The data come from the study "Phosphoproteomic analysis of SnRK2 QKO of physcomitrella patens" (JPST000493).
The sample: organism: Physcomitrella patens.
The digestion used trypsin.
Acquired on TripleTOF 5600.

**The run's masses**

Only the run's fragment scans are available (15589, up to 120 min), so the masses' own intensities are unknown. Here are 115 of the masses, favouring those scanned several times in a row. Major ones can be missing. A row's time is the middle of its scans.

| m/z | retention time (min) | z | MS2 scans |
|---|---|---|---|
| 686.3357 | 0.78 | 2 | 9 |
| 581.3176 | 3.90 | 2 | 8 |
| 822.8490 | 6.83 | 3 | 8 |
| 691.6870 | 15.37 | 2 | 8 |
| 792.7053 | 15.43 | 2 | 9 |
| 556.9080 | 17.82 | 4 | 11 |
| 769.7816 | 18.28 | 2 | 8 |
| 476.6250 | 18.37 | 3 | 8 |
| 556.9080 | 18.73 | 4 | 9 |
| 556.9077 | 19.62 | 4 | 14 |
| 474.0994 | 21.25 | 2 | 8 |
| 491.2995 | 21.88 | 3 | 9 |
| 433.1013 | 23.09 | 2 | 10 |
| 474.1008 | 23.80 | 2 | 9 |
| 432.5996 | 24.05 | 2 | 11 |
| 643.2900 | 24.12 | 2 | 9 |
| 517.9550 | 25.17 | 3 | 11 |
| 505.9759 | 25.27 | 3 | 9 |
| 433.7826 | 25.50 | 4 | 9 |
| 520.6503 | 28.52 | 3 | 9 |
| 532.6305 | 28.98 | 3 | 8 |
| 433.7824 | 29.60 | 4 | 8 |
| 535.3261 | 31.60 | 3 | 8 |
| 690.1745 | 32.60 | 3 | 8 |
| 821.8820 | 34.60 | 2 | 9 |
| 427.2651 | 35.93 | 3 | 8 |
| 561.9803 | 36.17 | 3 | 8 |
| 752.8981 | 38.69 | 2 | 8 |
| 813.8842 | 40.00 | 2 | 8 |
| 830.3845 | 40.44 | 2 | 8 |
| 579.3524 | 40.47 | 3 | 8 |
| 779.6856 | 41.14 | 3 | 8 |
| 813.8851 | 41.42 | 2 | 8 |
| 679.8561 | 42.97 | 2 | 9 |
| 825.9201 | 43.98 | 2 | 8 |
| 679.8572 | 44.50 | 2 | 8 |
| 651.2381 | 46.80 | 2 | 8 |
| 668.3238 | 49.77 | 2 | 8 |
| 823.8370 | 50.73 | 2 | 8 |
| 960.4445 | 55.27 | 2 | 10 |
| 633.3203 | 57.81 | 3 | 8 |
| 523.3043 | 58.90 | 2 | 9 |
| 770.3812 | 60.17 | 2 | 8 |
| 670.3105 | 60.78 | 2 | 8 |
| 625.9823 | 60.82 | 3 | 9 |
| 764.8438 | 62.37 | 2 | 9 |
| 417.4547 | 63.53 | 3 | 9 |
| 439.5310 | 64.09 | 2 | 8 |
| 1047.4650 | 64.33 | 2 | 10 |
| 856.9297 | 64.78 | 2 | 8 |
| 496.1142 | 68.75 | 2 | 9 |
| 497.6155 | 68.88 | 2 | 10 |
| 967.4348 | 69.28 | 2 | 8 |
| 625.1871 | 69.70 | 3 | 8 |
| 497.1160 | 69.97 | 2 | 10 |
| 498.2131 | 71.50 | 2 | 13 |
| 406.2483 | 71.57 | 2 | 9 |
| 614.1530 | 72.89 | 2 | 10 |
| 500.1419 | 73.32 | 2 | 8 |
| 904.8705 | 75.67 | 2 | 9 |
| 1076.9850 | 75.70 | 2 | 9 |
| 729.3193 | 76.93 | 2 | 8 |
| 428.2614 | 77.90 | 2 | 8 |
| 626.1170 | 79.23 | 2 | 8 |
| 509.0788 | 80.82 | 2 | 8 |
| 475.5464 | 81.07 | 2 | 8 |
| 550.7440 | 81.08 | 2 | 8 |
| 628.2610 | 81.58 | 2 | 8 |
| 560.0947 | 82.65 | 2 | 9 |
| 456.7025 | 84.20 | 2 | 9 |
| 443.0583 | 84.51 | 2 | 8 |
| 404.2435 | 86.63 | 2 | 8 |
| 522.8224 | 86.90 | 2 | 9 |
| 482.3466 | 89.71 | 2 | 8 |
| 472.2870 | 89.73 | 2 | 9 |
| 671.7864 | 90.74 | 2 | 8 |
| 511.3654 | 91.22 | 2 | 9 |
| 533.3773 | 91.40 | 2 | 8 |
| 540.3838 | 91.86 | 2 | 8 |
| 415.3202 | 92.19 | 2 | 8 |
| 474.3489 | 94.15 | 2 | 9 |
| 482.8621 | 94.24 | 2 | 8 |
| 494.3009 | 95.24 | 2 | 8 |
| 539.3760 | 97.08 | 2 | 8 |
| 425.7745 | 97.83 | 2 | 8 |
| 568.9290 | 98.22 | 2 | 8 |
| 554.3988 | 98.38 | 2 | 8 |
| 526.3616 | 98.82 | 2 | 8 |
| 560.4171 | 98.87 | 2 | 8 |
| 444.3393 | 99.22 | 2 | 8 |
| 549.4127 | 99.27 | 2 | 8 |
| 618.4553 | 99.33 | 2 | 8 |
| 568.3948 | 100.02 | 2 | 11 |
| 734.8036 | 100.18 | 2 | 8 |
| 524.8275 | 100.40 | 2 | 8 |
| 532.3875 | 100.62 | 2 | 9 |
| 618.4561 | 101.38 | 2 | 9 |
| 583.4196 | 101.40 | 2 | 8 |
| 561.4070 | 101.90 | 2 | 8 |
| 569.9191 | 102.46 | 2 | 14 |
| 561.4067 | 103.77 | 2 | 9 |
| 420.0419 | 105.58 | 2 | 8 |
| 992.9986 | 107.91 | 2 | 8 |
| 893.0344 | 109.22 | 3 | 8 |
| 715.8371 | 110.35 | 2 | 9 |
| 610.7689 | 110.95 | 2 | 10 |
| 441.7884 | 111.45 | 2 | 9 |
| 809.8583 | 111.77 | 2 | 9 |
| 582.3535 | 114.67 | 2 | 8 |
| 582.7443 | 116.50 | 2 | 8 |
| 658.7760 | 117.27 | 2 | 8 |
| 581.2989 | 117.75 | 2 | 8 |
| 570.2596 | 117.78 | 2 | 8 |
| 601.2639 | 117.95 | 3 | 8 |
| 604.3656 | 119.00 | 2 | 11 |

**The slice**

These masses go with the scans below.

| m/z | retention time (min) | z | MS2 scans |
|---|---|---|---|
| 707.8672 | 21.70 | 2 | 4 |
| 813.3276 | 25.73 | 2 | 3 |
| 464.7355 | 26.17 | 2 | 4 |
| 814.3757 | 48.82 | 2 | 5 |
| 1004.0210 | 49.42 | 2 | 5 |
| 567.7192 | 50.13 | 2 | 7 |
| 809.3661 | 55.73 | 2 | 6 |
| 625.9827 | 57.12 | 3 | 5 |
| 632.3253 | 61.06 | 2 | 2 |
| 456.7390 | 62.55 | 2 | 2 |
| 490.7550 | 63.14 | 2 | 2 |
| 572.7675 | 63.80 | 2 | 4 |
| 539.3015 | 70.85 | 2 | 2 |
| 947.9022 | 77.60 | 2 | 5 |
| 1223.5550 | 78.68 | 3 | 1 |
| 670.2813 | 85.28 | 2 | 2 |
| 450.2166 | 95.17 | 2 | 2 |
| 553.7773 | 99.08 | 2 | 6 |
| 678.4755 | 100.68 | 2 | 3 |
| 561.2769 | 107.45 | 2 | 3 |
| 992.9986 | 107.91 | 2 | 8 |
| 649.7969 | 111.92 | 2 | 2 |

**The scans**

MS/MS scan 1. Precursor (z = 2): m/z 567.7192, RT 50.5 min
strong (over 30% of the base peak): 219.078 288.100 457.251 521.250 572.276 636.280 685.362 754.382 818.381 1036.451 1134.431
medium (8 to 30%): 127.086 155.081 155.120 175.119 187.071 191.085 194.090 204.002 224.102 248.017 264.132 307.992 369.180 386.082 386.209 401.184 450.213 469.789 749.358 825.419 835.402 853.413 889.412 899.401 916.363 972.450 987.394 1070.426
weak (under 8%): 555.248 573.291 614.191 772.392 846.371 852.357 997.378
Proposed sequence: M[+15.9949]AS[+79.9663]IDAQM[+15.9949]R (near certain)
Peaks accounted for: 155.081 (b(2)-CH4SO) | 175.119 (y(1)) | 191.085 (a(2)) | 219.078 (b(2)) | 288.100 (b(3)-H3PO4) | 386.082 (b(3)) | 401.184 (b(4)-H3PO4) | 450.213 (y(3)) | 457.251 (y(4)-CH4SO) | 521.250 (y(4)) | 572.276 (y(5)-CH4SO) | 614.191 (b(5)) | 636.280 (y(5)) | 685.362 (y(6)-CH4SO) | 749.358 (y(6)) | 818.381 (y(7)-H3PO4) | 852.357 (y(7)-CH4SO) | 889.412 (y(8)-H3PO4) | 916.363 (y(7)) | 987.394 (y(8)) | 1134.431 (precursor)

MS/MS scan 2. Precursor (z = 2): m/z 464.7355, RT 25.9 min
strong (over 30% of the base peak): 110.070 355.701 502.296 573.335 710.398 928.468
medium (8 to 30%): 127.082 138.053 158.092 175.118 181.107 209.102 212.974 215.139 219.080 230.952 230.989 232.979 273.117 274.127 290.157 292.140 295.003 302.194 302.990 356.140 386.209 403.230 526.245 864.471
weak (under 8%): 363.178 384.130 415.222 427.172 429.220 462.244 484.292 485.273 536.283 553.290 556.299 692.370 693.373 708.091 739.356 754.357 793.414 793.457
Proposed sequence: AM[+15.9949]HAVLDR (toss-up); alternatively AM[+15.9949]HAVIDR (toss-up)
The I/L forms fit the peaks equally well.
Peaks accounted for (top candidate): 110.070 (Imm-H) | 158.092 (y(1)-NH3) | 175.118 (y(1)) | 181.107 (int. HA-CO) | 209.102 (int. HA) | 219.080 (b(2)) | 273.117 (y(2)-NH3) | 292.140 (b(3)-CH4SO) | 355.701 (y(6)++) | 356.140 (b(3)) | 363.178 (b(4)-CH4SO) | 386.209 (y(3)-NH3) | 403.230 (y(3)) | 427.172 (b(4)) | 429.220 (y(7)++) | 462.244 (b(5)-CH4SO) | 484.292 (y(4)-H2O) | 485.273 (y(4)-NH3) | 502.296 (y(4)) | 526.245 (b(5)) | 573.335 (y(5)) | 693.373 (y(6)-NH3) | 710.398 (y(6)) | 754.357 (b(7)) | 928.468 (precursor)

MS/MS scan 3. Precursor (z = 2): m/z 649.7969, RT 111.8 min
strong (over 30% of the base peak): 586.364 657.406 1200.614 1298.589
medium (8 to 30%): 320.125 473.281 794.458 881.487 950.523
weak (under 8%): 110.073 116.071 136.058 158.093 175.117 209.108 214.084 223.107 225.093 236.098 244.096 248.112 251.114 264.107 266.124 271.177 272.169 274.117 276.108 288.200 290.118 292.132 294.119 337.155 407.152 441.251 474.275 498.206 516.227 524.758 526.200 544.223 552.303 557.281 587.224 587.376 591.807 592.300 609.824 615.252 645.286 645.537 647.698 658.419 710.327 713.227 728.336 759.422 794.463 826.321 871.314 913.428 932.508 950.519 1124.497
Proposed sequence: SYS[+79.9663]SHALGQLR (likely); alternatively S[+79.9663]YSSHALGQLR (long shot)
The peaks do not settle the modification site.
Peaks accounted for (top candidate): 110.073 (Imm-H) | 158.093 (y(1)-NH3) | 175.117 (y(1)) | 223.107 (a(2)) | 271.177 (y(2)-NH3) | 288.200 (y(2)) | 320.125 (b(3)-H3PO4) | 407.152 (b(4)-H3PO4) | 441.251 (y(8)++) | 473.281 (y(4)) | 524.758 (y(9)++) | 544.223 (b(5)-H3PO4) | 586.364 (y(5)) | 615.252 (b(6)-H3PO4) | 657.406 (y(6)) | 713.227 (b(6)) | 728.336 (b(7)-H3PO4) | 794.463 (y(7)) | 826.321 (b(7)) | 881.487 (y(8)) | 913.428 (b(9)-H3PO4) | 950.519 (y(9)-H3PO4) | 1124.497 (b(10)) | 1298.589 (precursor)

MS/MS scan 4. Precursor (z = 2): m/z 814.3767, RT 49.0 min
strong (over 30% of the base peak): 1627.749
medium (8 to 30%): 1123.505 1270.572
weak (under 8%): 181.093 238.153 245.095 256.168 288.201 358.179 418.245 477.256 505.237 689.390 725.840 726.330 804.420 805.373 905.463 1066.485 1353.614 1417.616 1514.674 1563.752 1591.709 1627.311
Proposed sequence: none found

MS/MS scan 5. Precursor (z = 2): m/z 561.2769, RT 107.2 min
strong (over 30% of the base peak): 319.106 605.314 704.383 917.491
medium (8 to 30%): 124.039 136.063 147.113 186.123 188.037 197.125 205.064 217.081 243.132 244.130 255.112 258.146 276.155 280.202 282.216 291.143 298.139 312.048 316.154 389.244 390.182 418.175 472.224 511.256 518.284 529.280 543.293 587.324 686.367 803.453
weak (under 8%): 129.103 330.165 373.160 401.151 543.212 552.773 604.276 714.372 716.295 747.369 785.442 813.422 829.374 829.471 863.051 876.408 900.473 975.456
Proposed sequence: GM[+15.9949]NVVSEIEK (near certain)
Peaks accounted for: 129.103 (y(1)-H2O) | 147.113 (y(1)) | 205.064 (b(2)) | 217.081 (int. SE) | 243.132 (int. EI) | 258.146 (y(2)-H2O) | 276.155 (y(2)) | 319.106 (b(3)) | 330.165 (int. SEI) | 389.244 (y(3)) | 390.182 (a(4)) | 401.151 (b(4)-NH3) | 418.175 (b(4)) | 518.284 (y(4)) | 529.280 (precursor-CH4SO++) | 552.773 (precursor-NH3++) | 604.276 (b(6)) | 605.314 (y(5)) | 686.367 (y(6)-H2O) | 704.383 (y(6)) | 716.295 (b(7)-NH3) | 785.442 (y(7)-H2O) | 803.453 (y(7)) | 829.374 (b(8)-NH3) | 900.473 (y(8)-NH3) | 917.491 (y(8)) | 975.456 (b(9))

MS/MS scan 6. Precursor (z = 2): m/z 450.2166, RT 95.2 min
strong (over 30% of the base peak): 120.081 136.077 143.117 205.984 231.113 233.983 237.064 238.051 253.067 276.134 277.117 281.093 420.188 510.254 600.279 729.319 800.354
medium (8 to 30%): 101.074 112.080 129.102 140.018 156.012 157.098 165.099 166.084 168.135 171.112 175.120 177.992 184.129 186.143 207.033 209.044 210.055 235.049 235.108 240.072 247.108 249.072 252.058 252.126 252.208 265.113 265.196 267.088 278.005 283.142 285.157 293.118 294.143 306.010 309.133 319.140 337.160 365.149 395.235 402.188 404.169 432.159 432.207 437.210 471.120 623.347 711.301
Proposed sequence: VAEYFDR (near certain)
Peaks accounted for: 120.081 (Imm-F) | 136.077 (Imm-Y) | 143.117 (a(2)) | 171.112 (b(2)) | 175.120 (y(1)) | 420.188 (y(3)-NH3) | 437.210 (y(3)) | 600.279 (y(4)) | 711.301 (y(5)-H2O) | 729.319 (y(5)) | 800.354 (y(6))

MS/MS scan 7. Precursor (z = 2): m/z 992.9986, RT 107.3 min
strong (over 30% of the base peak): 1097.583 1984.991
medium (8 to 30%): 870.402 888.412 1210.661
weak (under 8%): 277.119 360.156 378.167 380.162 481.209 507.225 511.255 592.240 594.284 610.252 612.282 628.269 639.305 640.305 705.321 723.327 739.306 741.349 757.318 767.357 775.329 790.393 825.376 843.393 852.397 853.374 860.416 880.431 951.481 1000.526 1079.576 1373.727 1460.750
Proposed sequence: FETFSYLPPLTDDQIAK (near certain)
Peaks accounted for: 277.119 (b(2)) | 360.156 (b(3)-H2O) | 378.167 (b(3)) | 507.225 (b(4)-H2O) | 511.255 (int. FSYL) | 757.318 (b(6)-H2O) | 775.329 (b(6)) | 790.393 (y(7)) | 860.416 (a(7)) | 870.402 (b(7)-H2O) | 888.412 (b(7)) | 1000.526 (y(9)) | 1079.576 (y(10)-H2O) | 1097.583 (y(10)) | 1210.661 (y(11)) | 1373.727 (y(12)) | 1460.750 (y(13)) | 1984.991 (precursor)

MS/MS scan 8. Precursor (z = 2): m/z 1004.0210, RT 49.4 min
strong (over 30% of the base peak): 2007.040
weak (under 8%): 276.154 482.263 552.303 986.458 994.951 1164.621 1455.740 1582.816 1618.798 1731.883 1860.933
Proposed sequence: [-17.0265]-QVTLGFVDLLRDDYIEK (very likely)
Peaks accounted for: 276.154 (y(2)) | 482.263 (b(5)) | 552.303 (y(4)) | 1164.621 (y(9)) | 1455.740 (b(13)) | 1582.816 (y(13)) | 1618.798 (b(14)) | 1731.883 (b(15)) | 1860.933 (b(16)) | 2007.040 (precursor)

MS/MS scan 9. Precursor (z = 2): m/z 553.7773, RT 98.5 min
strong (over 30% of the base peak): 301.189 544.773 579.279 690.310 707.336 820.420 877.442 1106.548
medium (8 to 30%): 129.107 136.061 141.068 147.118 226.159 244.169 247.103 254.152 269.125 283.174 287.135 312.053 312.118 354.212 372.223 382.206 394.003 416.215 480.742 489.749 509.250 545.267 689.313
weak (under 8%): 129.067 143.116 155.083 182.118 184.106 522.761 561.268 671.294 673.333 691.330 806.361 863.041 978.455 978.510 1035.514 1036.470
Proposed sequence: AGTGLQYDGPK (near certain)
Peaks accounted for: 129.067 (b(2)) | 155.083 (int. GP) | 244.169 (y(2)) | 269.125 (b(4)-H2O) | 287.135 (b(4)) | 301.189 (y(3)) | 382.206 (b(5)-H2O) | 416.215 (y(4)) | 480.742 (y(9)-H2O++) | 489.749 (y(9)++) | 509.250 (y(10)-H2O++) | 544.773 (precursor-H2O++) | 545.267 (precursor-NH3++) | 561.268 (y(5)-H2O) | 579.279 (y(5)) | 673.333 (b(7)-H2O) | 690.310 (y(6)-NH3) | 707.336 (y(6)) | 806.361 (b(8)) | 820.420 (y(7)) | 877.442 (y(8)) | 1035.514 (y(10)) | 1106.548 (precursor)

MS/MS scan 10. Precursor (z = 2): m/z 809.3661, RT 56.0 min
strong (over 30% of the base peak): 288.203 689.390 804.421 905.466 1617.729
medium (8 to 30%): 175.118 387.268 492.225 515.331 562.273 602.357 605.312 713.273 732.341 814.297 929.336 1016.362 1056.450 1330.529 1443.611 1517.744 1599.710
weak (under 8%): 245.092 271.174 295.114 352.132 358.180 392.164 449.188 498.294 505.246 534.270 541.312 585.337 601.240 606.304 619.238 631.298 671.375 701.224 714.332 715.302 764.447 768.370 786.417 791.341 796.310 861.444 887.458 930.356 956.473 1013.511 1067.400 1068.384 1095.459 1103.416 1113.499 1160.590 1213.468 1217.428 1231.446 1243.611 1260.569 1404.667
Proposed sequence: LPM[+15.9949]FGC[+47.9847]TDSSQVLR (very likely)
Peaks accounted for: 175.118 (y(1)) | 271.174 (y(2)-NH3) | 288.203 (y(2)) | 352.132 (int. M[+15.9949]FG) | 358.180 (b(3)) | 387.268 (y(3)) | 392.164 (int. PM[+15.9949]F) | 449.188 (int. PM[+15.9949]FG) | 498.294 (y(4)-NH3) | 505.246 (b(4)) | 515.331 (y(4)) | 534.270 (a(5)) | 562.273 (b(5)) | 585.337 (y(5)-NH3) | 602.357 (y(5)) | 671.375 (y(6)-H2O) | 689.390 (y(6)) | 701.224 (int. PM[+15.9949]FGC[+47.9847]T) | 713.273 (b(6)) | 786.417 (y(7)-H2O) | 796.310 (b(7)-H2O) | 804.421 (y(7)) | 814.297 (b(7)) | 887.458 (y(8)-H2O) | 905.466 (y(8)) | 929.336 (b(8)) | 1016.362 (b(9)) | 1056.450 (y(9)) | 1095.459 (y(10)-H2O) | 1103.416 (b(10)) | 1113.499 (y(10)) | 1213.468 (b(11)-H2O) | 1231.446 (b(11)) | 1260.569 (y(11)) | 1330.529 (b(12)) | 1443.611 (b(13)) | 1617.729 (precursor)

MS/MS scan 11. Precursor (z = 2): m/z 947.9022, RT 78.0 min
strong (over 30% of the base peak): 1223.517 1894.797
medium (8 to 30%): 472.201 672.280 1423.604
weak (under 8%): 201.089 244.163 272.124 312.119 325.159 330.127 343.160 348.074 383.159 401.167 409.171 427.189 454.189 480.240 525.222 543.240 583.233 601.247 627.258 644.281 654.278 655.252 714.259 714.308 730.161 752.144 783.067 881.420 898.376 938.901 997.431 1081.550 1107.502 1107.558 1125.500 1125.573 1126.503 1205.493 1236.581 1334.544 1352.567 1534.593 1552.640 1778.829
Proposed sequence: EAAAEAEPEPTTDATS[+79.9663]PK (likely); alternatively EAAAEAEPEPTTDAT[+79.9663]SPK (long shot); alternatively EAAAEAEPEPTT[+79.9663]DATSPK (long shot)
The peaks do not settle the modification site.
Peaks accounted for (top candidate): 201.089 (b(2)) | 244.163 (y(2)) | 272.124 (b(3)) | 312.119 (int. EAE-H2O) | 330.127 (int. EAE) | 343.160 (b(4)) | 401.167 (int. AEAE) | 454.189 (b(5)-H2O) | 472.201 (b(5)) | 525.222 (b(6)-H2O) | 543.240 (b(6)) | 654.278 (b(7)-H2O) | 672.280 (b(7)) | 898.376 (b(9)) | 938.901 (precursor-H2O++) | 997.431 (y(9)) | 1205.493 (y(11)-H2O) | 1223.517 (y(11)) | 1334.544 (y(12)-H2O) | 1352.567 (y(12)) | 1423.604 (y(13)) | 1552.640 (y(14)) | 1894.797 (precursor)

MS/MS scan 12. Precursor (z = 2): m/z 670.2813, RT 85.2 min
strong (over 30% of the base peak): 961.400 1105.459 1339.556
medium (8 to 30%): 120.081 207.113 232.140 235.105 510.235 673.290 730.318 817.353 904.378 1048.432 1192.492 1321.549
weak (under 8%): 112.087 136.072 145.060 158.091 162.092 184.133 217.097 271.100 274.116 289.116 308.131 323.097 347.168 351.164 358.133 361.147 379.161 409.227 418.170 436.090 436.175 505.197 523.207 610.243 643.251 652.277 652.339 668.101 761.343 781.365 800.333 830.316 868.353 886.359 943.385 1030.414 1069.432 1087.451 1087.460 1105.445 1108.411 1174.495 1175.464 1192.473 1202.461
Proposed sequence: FSGSGSSGYYDGR (near certain)
Peaks accounted for: 112.087 (Imm-R-NH3) | 120.081 (Imm-F) | 145.060 (int. SG) | 158.091 (y(1)-NH3) | 207.113 (a(2)) | 217.097 (b(2)-H2O) | 232.140 (y(2)) | 235.105 (b(2)) | 274.116 (b(3)-H2O) | 289.116 (int. SGSG) | 347.168 (y(3)) | 351.164 (a(4)) | 361.147 (b(4)-H2O) | 379.161 (b(4)) | 418.170 (b(5)-H2O) | 436.175 (b(5)) | 505.197 (b(6)-H2O) | 510.235 (y(4)) | 523.207 (b(6)) | 610.243 (b(7)) | 673.290 (y(5)) | 730.318 (y(6)) | 800.333 (y(7)-NH3) | 817.353 (y(7)) | 830.316 (b(9)) | 886.359 (y(8)-H2O) | 904.378 (y(8)) | 943.385 (y(9)-H2O) | 961.400 (y(9)) | 1030.414 (y(10)-H2O) | 1048.432 (y(10)) | 1087.451 (y(11)-H2O) | 1105.459 (y(11)) | 1108.411 (b(11)) | 1174.495 (y(12)-H2O) | 1175.464 (y(12)-NH3) | 1192.492 (y(12)) | 1339.556 (precursor)

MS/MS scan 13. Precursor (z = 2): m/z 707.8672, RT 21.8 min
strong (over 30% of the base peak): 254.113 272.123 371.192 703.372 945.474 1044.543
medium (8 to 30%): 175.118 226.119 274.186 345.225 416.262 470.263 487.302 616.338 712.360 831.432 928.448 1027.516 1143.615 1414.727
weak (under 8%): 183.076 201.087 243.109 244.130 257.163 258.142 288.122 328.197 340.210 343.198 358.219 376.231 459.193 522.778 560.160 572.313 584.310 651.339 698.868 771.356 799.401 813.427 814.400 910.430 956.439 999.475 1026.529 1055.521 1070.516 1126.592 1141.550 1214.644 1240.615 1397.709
Proposed sequence: [+42.0106]-ASAVVNQSEAAAVR (near certain)
Peaks accounted for: 175.118 (y(1)) | 183.076 (b(2)-H2O) | 201.087 (b(2)) | 243.109 (int. NQ) | 244.130 (a(3)) | 254.113 (b(3)-H2O) | 257.163 (y(2)-NH3) | 272.123 (b(3)) | 274.186 (y(2)) | 328.197 (y(3)-NH3) | 343.198 (a(4)) | 345.225 (y(3)) | 371.192 (b(4)) | 416.262 (y(4)) | 470.263 (b(5)) | 487.302 (y(5)) | 522.778 (y(10)++) | 572.313 (y(11)++) | 584.310 (b(6)) | 616.338 (y(6)) | 651.339 (y(13)++) | 698.868 (precursor-H2O++) | 703.372 (y(7)) | 712.360 (b(7)) | 799.401 (b(8)) | 813.427 (y(8)-H2O) | 814.400 (y(8)-NH3) | 831.432 (y(8)) | 910.430 (b(9)-H2O) | 928.448 (b(9)) | 945.474 (y(9)) | 999.475 (b(10)) | 1026.529 (y(10)-H2O) | 1027.516 (y(10)-NH3) | 1044.543 (y(10)) | 1070.516 (b(11)) | 1126.592 (y(11)-NH3) | 1141.550 (b(12)) | 1143.615 (y(11)) | 1214.644 (y(12)) | 1240.615 (b(13)) | 1414.727 (precursor)

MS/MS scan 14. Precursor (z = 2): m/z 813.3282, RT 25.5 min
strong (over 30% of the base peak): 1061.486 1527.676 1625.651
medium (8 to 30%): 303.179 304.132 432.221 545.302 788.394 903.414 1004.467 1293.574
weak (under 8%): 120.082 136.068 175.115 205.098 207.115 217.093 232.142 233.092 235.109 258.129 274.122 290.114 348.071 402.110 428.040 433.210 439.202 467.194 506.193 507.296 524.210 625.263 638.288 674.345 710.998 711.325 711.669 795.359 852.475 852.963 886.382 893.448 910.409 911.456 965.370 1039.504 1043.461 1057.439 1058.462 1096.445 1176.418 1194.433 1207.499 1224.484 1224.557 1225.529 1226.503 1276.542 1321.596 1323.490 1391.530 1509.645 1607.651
Proposed sequence: SFS[+79.9663]YGTDNELEAGR (near certain)
Peaks accounted for: 120.082 (Imm-F) | 207.115 (a(2)) | 217.093 (b(2)-H2O) | 232.142 (y(2)) | 235.109 (b(2)) | 303.179 (y(3)) | 304.132 (b(3)-H3PO4) | 402.110 (b(3)) | 432.221 (y(4)) | 467.194 (b(4)-H3PO4) | 524.210 (b(5)-H3PO4) | 545.302 (y(5)) | 625.263 (b(6)-H3PO4) | 674.345 (y(6)) | 788.394 (y(7)) | 886.382 (y(8)-NH3) | 903.414 (y(8)) | 1004.467 (y(9)) | 1043.461 (y(10)-H2O) | 1061.486 (y(10)) | 1096.445 (b(10)-H3PO4) | 1176.418 (b(10)-H2O) | 1194.433 (b(10)) | 1207.499 (y(11)-NH3) | 1224.557 (y(11)) | 1293.574 (y(12)-H3PO4) | 1323.490 (b(11)) | 1391.530 (y(12)) | 1625.651 (precursor)

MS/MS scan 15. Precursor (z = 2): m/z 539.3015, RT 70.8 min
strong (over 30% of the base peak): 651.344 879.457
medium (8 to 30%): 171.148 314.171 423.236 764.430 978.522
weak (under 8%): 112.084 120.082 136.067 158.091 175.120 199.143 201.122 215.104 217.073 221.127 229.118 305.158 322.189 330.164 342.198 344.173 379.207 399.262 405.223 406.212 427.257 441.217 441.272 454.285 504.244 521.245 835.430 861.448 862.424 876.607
Proposed sequence: VVDIIDTFR (near certain)
Peaks accounted for: 120.082 (Imm-F) | 158.091 (y(1)-NH3) | 171.148 (a(2)) | 175.120 (y(1)) | 199.143 (b(2)) | 201.122 (int. DI-CO) | 215.104 (int. VD) | 229.118 (int. DI) | 305.158 (y(2)-NH3) | 314.171 (b(3)) | 322.189 (y(2)) | 330.164 (int. IDT) | 399.262 (a(4)) | 405.223 (y(3)-H2O) | 406.212 (y(3)-NH3) | 423.236 (y(3)) | 427.257 (b(4)) | 441.272 (int. VDII) | 521.245 (y(4)-NH3) | 651.344 (y(5)) | 764.430 (y(6)) | 861.448 (y(7)-H2O) | 862.424 (y(7)-NH3) | 879.457 (y(7)) | 978.522 (y(8))

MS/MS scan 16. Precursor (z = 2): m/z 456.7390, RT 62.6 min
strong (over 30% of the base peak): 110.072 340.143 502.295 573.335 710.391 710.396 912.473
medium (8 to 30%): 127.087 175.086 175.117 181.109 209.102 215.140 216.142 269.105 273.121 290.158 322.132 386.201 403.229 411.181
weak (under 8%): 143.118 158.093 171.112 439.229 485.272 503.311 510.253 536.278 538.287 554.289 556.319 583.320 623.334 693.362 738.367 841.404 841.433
Proposed sequence: AMHAVLDR (toss-up); alternatively AMHAVIDR (toss-up)
The I/L forms fit the peaks equally well.
Peaks accounted for (top candidate): 110.072 (Imm-H) | 143.118 (int. AV-CO) | 158.093 (y(1)-NH3) | 171.112 (int. AV) | 175.117 (y(1)) | 181.109 (int. HA-CO) | 209.102 (int. HA) | 269.105 (int. MH) | 273.121 (y(2)-NH3) | 322.132 (b(3)-H2O) | 340.143 (b(3)) | 386.201 (y(3)-NH3) | 403.229 (y(3)) | 411.181 (b(4)) | 485.272 (y(4)-NH3) | 502.295 (y(4)) | 510.253 (b(5)) | 573.335 (y(5)) | 623.334 (b(6)) | 693.362 (y(6)-NH3) | 710.396 (y(6)) | 738.367 (b(7)) | 841.433 (y(7)) | 912.473 (precursor)

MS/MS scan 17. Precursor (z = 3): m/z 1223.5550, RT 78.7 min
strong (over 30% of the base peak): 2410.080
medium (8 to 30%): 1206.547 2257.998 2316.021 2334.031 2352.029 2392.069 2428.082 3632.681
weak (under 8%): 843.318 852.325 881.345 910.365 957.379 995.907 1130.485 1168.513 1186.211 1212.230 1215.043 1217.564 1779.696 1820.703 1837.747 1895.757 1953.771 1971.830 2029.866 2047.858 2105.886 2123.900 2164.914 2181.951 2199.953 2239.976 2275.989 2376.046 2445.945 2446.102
Proposed sequence: no reliable match

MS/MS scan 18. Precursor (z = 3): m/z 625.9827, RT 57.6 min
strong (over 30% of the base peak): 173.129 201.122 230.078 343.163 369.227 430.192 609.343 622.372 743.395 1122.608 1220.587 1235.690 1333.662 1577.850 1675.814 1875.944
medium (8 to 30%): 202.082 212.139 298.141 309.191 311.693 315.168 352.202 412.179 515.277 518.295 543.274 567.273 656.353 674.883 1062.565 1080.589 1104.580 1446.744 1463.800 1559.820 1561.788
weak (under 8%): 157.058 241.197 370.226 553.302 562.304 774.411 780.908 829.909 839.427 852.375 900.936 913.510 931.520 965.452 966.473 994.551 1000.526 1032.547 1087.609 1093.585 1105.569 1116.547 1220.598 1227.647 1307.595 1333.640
Proposed sequence: SLNDIISSGLSS[+79.9663]PRPPR (likely); alternatively SLNDIISSGLS[+79.9663]SPRPPR (long shot); alternatively SINDIISSGLS[+79.9663]SPRPPR (long shot)
Peaks accounted for (top candidate): 173.129 (a(2)) | 201.122 (b(2)) | 202.082 (int. ND-CO) | 230.078 (int. ND) | 298.141 (b(3)-NH3) | 311.693 (y(5)++) | 315.168 (b(3)) | 343.163 (int. LND) | 352.202 (y(3)-NH3) | 369.227 (y(3)) | 412.179 (b(4)-H2O) | 430.192 (b(4)) | 518.295 (y(10)-H3PO4++) | 543.274 (b(5)) | 567.273 (y(10)++) | 622.372 (y(5)) | 656.353 (b(6)) | 674.883 (y(13)-H3PO4++) | 743.395 (b(7)) | 829.909 (y(15)-NH3++) | 1000.526 (b(10)) | 1122.608 (y(11)-H3PO4) | 1220.587 (y(11)) | 1235.690 (y(12)-H3PO4) | 1333.662 (y(12)) | 1446.744 (y(13)) | 1463.800 (y(14)-H3PO4) | 1561.788 (y(14)) | 1577.850 (y(15)-H3PO4) | 1675.814 (y(15))

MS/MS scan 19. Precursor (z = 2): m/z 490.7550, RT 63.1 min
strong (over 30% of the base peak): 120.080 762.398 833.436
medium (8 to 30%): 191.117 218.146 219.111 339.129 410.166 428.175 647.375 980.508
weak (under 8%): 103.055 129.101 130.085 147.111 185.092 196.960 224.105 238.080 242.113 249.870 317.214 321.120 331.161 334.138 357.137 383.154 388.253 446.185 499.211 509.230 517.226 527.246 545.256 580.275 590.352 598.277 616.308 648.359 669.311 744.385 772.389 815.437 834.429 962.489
Proposed sequence: FADGTTAVAK (near certain)
Peaks accounted for: 120.080 (Imm-F) | 129.101 (y(1)-H2O) | 130.085 (y(1)-NH3) | 147.111 (y(1)) | 191.117 (a(2)) | 218.146 (y(2)) | 219.111 (b(2)) | 317.214 (y(3)) | 331.161 (int. GTTA) | 334.138 (b(3)) | 388.253 (y(4)) | 590.352 (y(6)) | 647.375 (y(7)) | 744.385 (y(8)-H2O) | 762.398 (y(8)) | 815.437 (y(9)-H2O) | 833.436 (y(9))

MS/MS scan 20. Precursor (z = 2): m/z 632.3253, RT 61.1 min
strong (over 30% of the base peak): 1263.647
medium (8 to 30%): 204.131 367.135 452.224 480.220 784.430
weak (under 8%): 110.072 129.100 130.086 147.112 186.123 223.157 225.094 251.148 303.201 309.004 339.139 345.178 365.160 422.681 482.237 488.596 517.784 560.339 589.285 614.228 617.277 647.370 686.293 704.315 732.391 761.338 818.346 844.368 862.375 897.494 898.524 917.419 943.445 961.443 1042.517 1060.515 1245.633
Proposed sequence: GGDHIHSGTVVGK (toss-up); alternatively GGDHLHSGTVVGK (toss-up)
The I/L forms fit the peaks equally well.
Peaks accounted for (top candidate): 110.072 (Imm-H) | 129.100 (y(1)-H2O) | 130.086 (y(1)-NH3) | 147.112 (y(1)) | 186.123 (y(2)-H2O) | 204.131 (y(2)) | 303.201 (y(3)) | 339.139 (a(4)) | 345.178 (int. SGTV) | 367.135 (b(4)) | 422.681 (b(9)-H2O++) | 452.224 (a(5)) | 480.220 (b(5)) | 517.784 (y(10)++) | 560.339 (y(6)) | 589.285 (a(6)) | 617.277 (b(6)) | 647.370 (y(7)) | 686.293 (b(7)-H2O) | 704.315 (b(7)) | 761.338 (b(8)) | 784.430 (y(8)) | 844.368 (b(9)-H2O) | 862.375 (b(9)) | 943.445 (b(10)-H2O) | 961.443 (b(10)) | 1042.517 (b(11)-H2O) | 1060.515 (b(11)) | 1263.647 (precursor)

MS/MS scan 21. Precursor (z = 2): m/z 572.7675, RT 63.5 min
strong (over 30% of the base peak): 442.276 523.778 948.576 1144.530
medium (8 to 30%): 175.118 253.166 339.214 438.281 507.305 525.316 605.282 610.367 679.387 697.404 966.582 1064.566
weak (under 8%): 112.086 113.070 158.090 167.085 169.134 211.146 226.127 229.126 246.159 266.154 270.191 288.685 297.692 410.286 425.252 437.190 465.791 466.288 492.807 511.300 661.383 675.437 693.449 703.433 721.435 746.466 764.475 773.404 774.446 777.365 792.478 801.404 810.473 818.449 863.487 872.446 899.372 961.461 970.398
Proposed sequence: LRS[+79.9663]VS[+79.9663]PVAR (near certain)
Peaks accounted for: 112.086 (Imm-R-NH3) | 158.090 (y(1)-NH3) | 175.118 (y(1)) | 229.126 (y(2)-NH3) | 246.159 (y(2)) | 253.166 (b(2)-NH3) | 270.191 (b(2)) | 339.214 (b(3)-H3PO4) | 425.252 (y(4)-NH3) | 437.190 (b(3)) | 438.281 (b(4)-H3PO4) | 442.276 (y(4)) | 511.300 (y(5)-H3PO4) | 523.778 (precursor-H3PO4++) | 605.282 (b(5)-H3PO4) | 610.367 (y(6)-H3PO4) | 777.365 (y(7)-H3PO4) | 801.404 (b(7)-H3PO4) | 872.446 (b(8)-H3PO4) | 899.372 (b(7)) | 1144.530 (precursor)

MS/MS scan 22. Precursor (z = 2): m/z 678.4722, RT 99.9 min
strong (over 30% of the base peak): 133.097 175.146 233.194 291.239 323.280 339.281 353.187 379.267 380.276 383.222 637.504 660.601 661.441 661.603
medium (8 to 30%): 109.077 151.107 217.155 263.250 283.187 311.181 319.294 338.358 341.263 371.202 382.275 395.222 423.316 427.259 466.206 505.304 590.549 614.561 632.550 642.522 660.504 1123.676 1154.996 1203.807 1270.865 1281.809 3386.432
Proposed sequence: no reliable match

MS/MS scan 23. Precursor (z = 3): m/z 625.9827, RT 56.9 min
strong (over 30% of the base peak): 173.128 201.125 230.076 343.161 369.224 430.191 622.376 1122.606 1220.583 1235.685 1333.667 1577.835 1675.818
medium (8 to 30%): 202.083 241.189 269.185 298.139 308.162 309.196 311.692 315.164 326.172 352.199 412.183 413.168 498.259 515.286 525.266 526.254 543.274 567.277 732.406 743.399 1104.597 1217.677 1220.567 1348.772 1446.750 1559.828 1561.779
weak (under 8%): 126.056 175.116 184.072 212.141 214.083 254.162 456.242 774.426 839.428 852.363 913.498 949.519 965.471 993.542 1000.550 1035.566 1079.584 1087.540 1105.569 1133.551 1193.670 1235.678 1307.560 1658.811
Proposed sequence: SLNDIISSGLSS[+79.9663]PRPPR (likely); alternatively SLNDIISS[+79.9663]GLSSPRPPR (long shot)
The peaks do not settle the modification site.
Peaks accounted for (top candidate): 173.128 (a(2)) | 175.116 (y(1)) | 201.125 (b(2)) | 202.083 (int. ND-CO) | 230.076 (int. ND) | 254.162 (y(2)-H2O) | 298.139 (b(3)-NH3) | 311.692 (y(5)++) | 315.164 (b(3)) | 343.161 (int. LND) | 352.199 (y(3)-NH3) | 369.224 (y(3)) | 412.183 (b(4)-H2O) | 413.168 (b(4)-NH3) | 430.191 (b(4)) | 456.242 (int. LNDI) | 515.286 (a(5)) | 525.266 (b(5)-H2O) | 526.254 (b(5)-NH3) | 543.274 (b(5)) | 567.277 (y(10)++) | 622.376 (y(5)) | 732.406 (y(14)-H3PO4++) | 743.399 (b(7)) | 1000.550 (b(10)) | 1035.566 (y(10)-H3PO4) | 1122.606 (y(11)-H3PO4) | 1133.551 (y(10)) | 1220.583 (y(11)) | 1235.685 (y(12)-H3PO4) | 1333.667 (y(12)) | 1348.772 (y(13)-H3PO4) | 1446.750 (y(13)) | 1561.779 (y(14)) | 1577.835 (y(15)-H3PO4) | 1658.811 (y(15)-NH3) | 1675.818 (y(15))

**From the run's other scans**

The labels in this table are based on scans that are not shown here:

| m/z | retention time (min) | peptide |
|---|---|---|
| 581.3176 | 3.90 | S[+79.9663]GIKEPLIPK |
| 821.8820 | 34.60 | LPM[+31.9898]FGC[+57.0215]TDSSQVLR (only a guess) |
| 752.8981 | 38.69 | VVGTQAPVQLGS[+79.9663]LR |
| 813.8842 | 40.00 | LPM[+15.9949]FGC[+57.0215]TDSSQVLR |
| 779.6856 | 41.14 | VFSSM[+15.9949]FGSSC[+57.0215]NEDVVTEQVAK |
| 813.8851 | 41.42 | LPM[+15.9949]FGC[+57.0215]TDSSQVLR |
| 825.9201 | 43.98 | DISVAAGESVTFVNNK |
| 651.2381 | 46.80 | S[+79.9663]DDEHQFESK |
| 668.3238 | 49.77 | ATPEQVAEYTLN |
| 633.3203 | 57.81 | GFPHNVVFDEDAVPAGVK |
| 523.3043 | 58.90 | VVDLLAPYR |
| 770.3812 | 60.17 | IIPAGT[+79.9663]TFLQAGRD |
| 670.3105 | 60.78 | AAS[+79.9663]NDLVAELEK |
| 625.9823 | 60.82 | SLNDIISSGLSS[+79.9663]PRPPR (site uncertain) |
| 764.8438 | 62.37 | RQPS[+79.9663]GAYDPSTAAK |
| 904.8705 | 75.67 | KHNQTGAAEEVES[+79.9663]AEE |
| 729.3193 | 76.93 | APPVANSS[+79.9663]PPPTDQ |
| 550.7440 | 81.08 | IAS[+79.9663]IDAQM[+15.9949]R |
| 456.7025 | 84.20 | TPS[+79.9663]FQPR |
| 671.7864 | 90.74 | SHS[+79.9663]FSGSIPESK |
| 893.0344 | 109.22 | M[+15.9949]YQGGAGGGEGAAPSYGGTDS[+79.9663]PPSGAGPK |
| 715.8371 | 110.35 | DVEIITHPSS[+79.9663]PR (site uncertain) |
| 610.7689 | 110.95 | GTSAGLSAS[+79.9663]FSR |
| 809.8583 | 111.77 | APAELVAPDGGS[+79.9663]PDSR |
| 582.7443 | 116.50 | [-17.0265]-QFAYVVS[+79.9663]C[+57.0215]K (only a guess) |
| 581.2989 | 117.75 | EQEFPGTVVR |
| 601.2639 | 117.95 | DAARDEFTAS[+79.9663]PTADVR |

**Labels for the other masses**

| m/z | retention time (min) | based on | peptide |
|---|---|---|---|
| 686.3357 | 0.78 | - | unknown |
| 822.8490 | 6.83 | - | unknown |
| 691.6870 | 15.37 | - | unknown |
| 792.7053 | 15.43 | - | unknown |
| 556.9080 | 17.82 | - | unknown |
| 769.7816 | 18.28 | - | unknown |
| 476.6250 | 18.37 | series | likely a PEG-type polymer or detergent, in a series with steps of C2H4O |
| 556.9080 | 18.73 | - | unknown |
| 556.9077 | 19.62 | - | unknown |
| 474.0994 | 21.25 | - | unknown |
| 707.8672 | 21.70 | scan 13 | [+42.0106]-ASAVVNQSEAAAVR |
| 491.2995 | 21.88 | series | likely a PEG-type polymer or detergent, in a series with steps of C2H4O |
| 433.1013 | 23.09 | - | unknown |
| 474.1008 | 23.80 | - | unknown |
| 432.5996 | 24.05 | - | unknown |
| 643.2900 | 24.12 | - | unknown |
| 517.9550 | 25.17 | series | likely a PEG-type polymer or detergent, in a series with steps of C2H4O |
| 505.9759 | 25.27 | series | likely a PEG-type polymer or detergent, in a series with steps of C2H4O |
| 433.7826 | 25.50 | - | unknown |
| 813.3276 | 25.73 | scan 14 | SFS[+79.9663]YGTDNELEAGR |
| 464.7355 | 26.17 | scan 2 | AM[+15.9949]HAVLDR (I or L uncertain) |
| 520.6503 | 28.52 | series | likely a PEG-type polymer or detergent, in a series with steps of C2H4O |
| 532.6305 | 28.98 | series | likely a PEG-type polymer or detergent, in a series with steps of C2H4O |
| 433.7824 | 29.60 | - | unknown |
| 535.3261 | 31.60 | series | likely a PEG-type polymer or detergent, in a series with steps of C2H4O |
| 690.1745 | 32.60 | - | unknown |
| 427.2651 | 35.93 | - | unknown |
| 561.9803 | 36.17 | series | likely a PEG-type polymer or detergent, in a series with steps of C2H4O |
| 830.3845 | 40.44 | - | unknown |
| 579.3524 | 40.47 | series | likely a PEG-type polymer or detergent, in a series with steps of C2H4O |
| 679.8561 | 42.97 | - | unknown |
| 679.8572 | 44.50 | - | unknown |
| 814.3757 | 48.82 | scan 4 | unknown |
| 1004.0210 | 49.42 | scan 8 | [-17.0265]-QVTLGFVDLLRDDYIEK |
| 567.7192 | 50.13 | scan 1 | M[+15.9949]AS[+79.9663]IDAQM[+15.9949]R |
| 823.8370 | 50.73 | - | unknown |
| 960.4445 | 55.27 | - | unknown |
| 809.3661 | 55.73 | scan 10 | LPM[+15.9949]FGC[+47.9847]TDSSQVLR |
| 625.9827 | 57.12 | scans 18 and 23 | SLNDIISSGLSS[+79.9663]PRPPR (site uncertain) |
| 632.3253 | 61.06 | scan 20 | GGDHIHSGTVVGK (I or L uncertain) |
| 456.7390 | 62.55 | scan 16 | AMHAVLDR (I or L uncertain) |
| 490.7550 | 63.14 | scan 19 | FADGTTAVAK |
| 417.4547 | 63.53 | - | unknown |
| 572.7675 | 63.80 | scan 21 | LRS[+79.9663]VS[+79.9663]PVAR |
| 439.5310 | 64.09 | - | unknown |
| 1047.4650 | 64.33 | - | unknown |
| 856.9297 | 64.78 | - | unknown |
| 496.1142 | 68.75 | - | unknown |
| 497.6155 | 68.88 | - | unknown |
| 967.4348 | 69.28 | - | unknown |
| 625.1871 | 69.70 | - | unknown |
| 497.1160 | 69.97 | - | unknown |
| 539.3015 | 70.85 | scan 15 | VVDIIDTFR |
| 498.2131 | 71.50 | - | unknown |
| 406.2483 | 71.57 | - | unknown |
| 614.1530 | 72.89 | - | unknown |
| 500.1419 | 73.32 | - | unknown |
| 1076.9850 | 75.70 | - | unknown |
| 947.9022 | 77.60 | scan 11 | EAAAEAEPEPTTDATS[+79.9663]PK (site uncertain) |
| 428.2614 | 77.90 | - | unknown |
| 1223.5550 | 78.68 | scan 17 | unknown |
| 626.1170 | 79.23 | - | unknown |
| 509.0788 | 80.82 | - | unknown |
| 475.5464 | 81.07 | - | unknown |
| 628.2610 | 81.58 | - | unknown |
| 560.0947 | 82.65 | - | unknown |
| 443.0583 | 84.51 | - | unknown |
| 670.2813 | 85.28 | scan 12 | FSGSGSSGYYDGR |
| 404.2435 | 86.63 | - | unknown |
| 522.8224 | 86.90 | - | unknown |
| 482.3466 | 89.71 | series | likely a PEG-type polymer or detergent, in a series with steps of C2H4O |
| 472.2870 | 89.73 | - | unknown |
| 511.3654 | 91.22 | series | likely a PEG-type polymer or detergent, in a series with steps of C2H4O |
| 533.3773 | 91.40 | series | likely a PEG-type polymer or detergent, in a series with steps of C2H4O |
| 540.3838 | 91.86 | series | likely a PEG-type polymer or detergent, in a series with steps of C2H4O |
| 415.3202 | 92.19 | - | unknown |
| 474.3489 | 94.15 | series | likely a PEG-type polymer or detergent, in a series with steps of C2H4O |
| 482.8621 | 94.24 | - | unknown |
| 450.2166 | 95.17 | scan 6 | VAEYFDR |
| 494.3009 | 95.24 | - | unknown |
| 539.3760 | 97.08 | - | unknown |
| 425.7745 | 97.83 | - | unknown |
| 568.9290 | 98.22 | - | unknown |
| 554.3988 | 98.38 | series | likely a PEG-type polymer or detergent, in a series with steps of C2H4O |
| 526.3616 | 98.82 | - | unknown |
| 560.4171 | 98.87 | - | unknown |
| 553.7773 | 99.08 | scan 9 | AGTGLQYDGPK |
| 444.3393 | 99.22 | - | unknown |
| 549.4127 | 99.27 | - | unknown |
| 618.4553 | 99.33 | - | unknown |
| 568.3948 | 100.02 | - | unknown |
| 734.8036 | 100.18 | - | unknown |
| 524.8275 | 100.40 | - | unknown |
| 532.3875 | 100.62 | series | likely a PEG-type polymer or detergent, in a series with steps of C2H4O |
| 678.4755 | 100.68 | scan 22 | unknown |
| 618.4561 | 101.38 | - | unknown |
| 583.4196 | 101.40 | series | likely a PEG-type polymer or detergent, in a series with steps of C2H4O |
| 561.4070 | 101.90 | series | likely a PEG-type polymer or detergent, in a series with steps of C2H4O |
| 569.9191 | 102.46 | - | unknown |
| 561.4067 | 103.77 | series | likely a PEG-type polymer or detergent, in a series with steps of C2H4O |
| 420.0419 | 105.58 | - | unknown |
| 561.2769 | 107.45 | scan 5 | GM[+15.9949]NVVSEIEK |
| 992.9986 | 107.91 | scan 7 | FETFSYLPPLTDDQIAK |
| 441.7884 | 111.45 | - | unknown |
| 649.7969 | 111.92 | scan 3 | SYS[+79.9663]SHALGQLR (site uncertain) |
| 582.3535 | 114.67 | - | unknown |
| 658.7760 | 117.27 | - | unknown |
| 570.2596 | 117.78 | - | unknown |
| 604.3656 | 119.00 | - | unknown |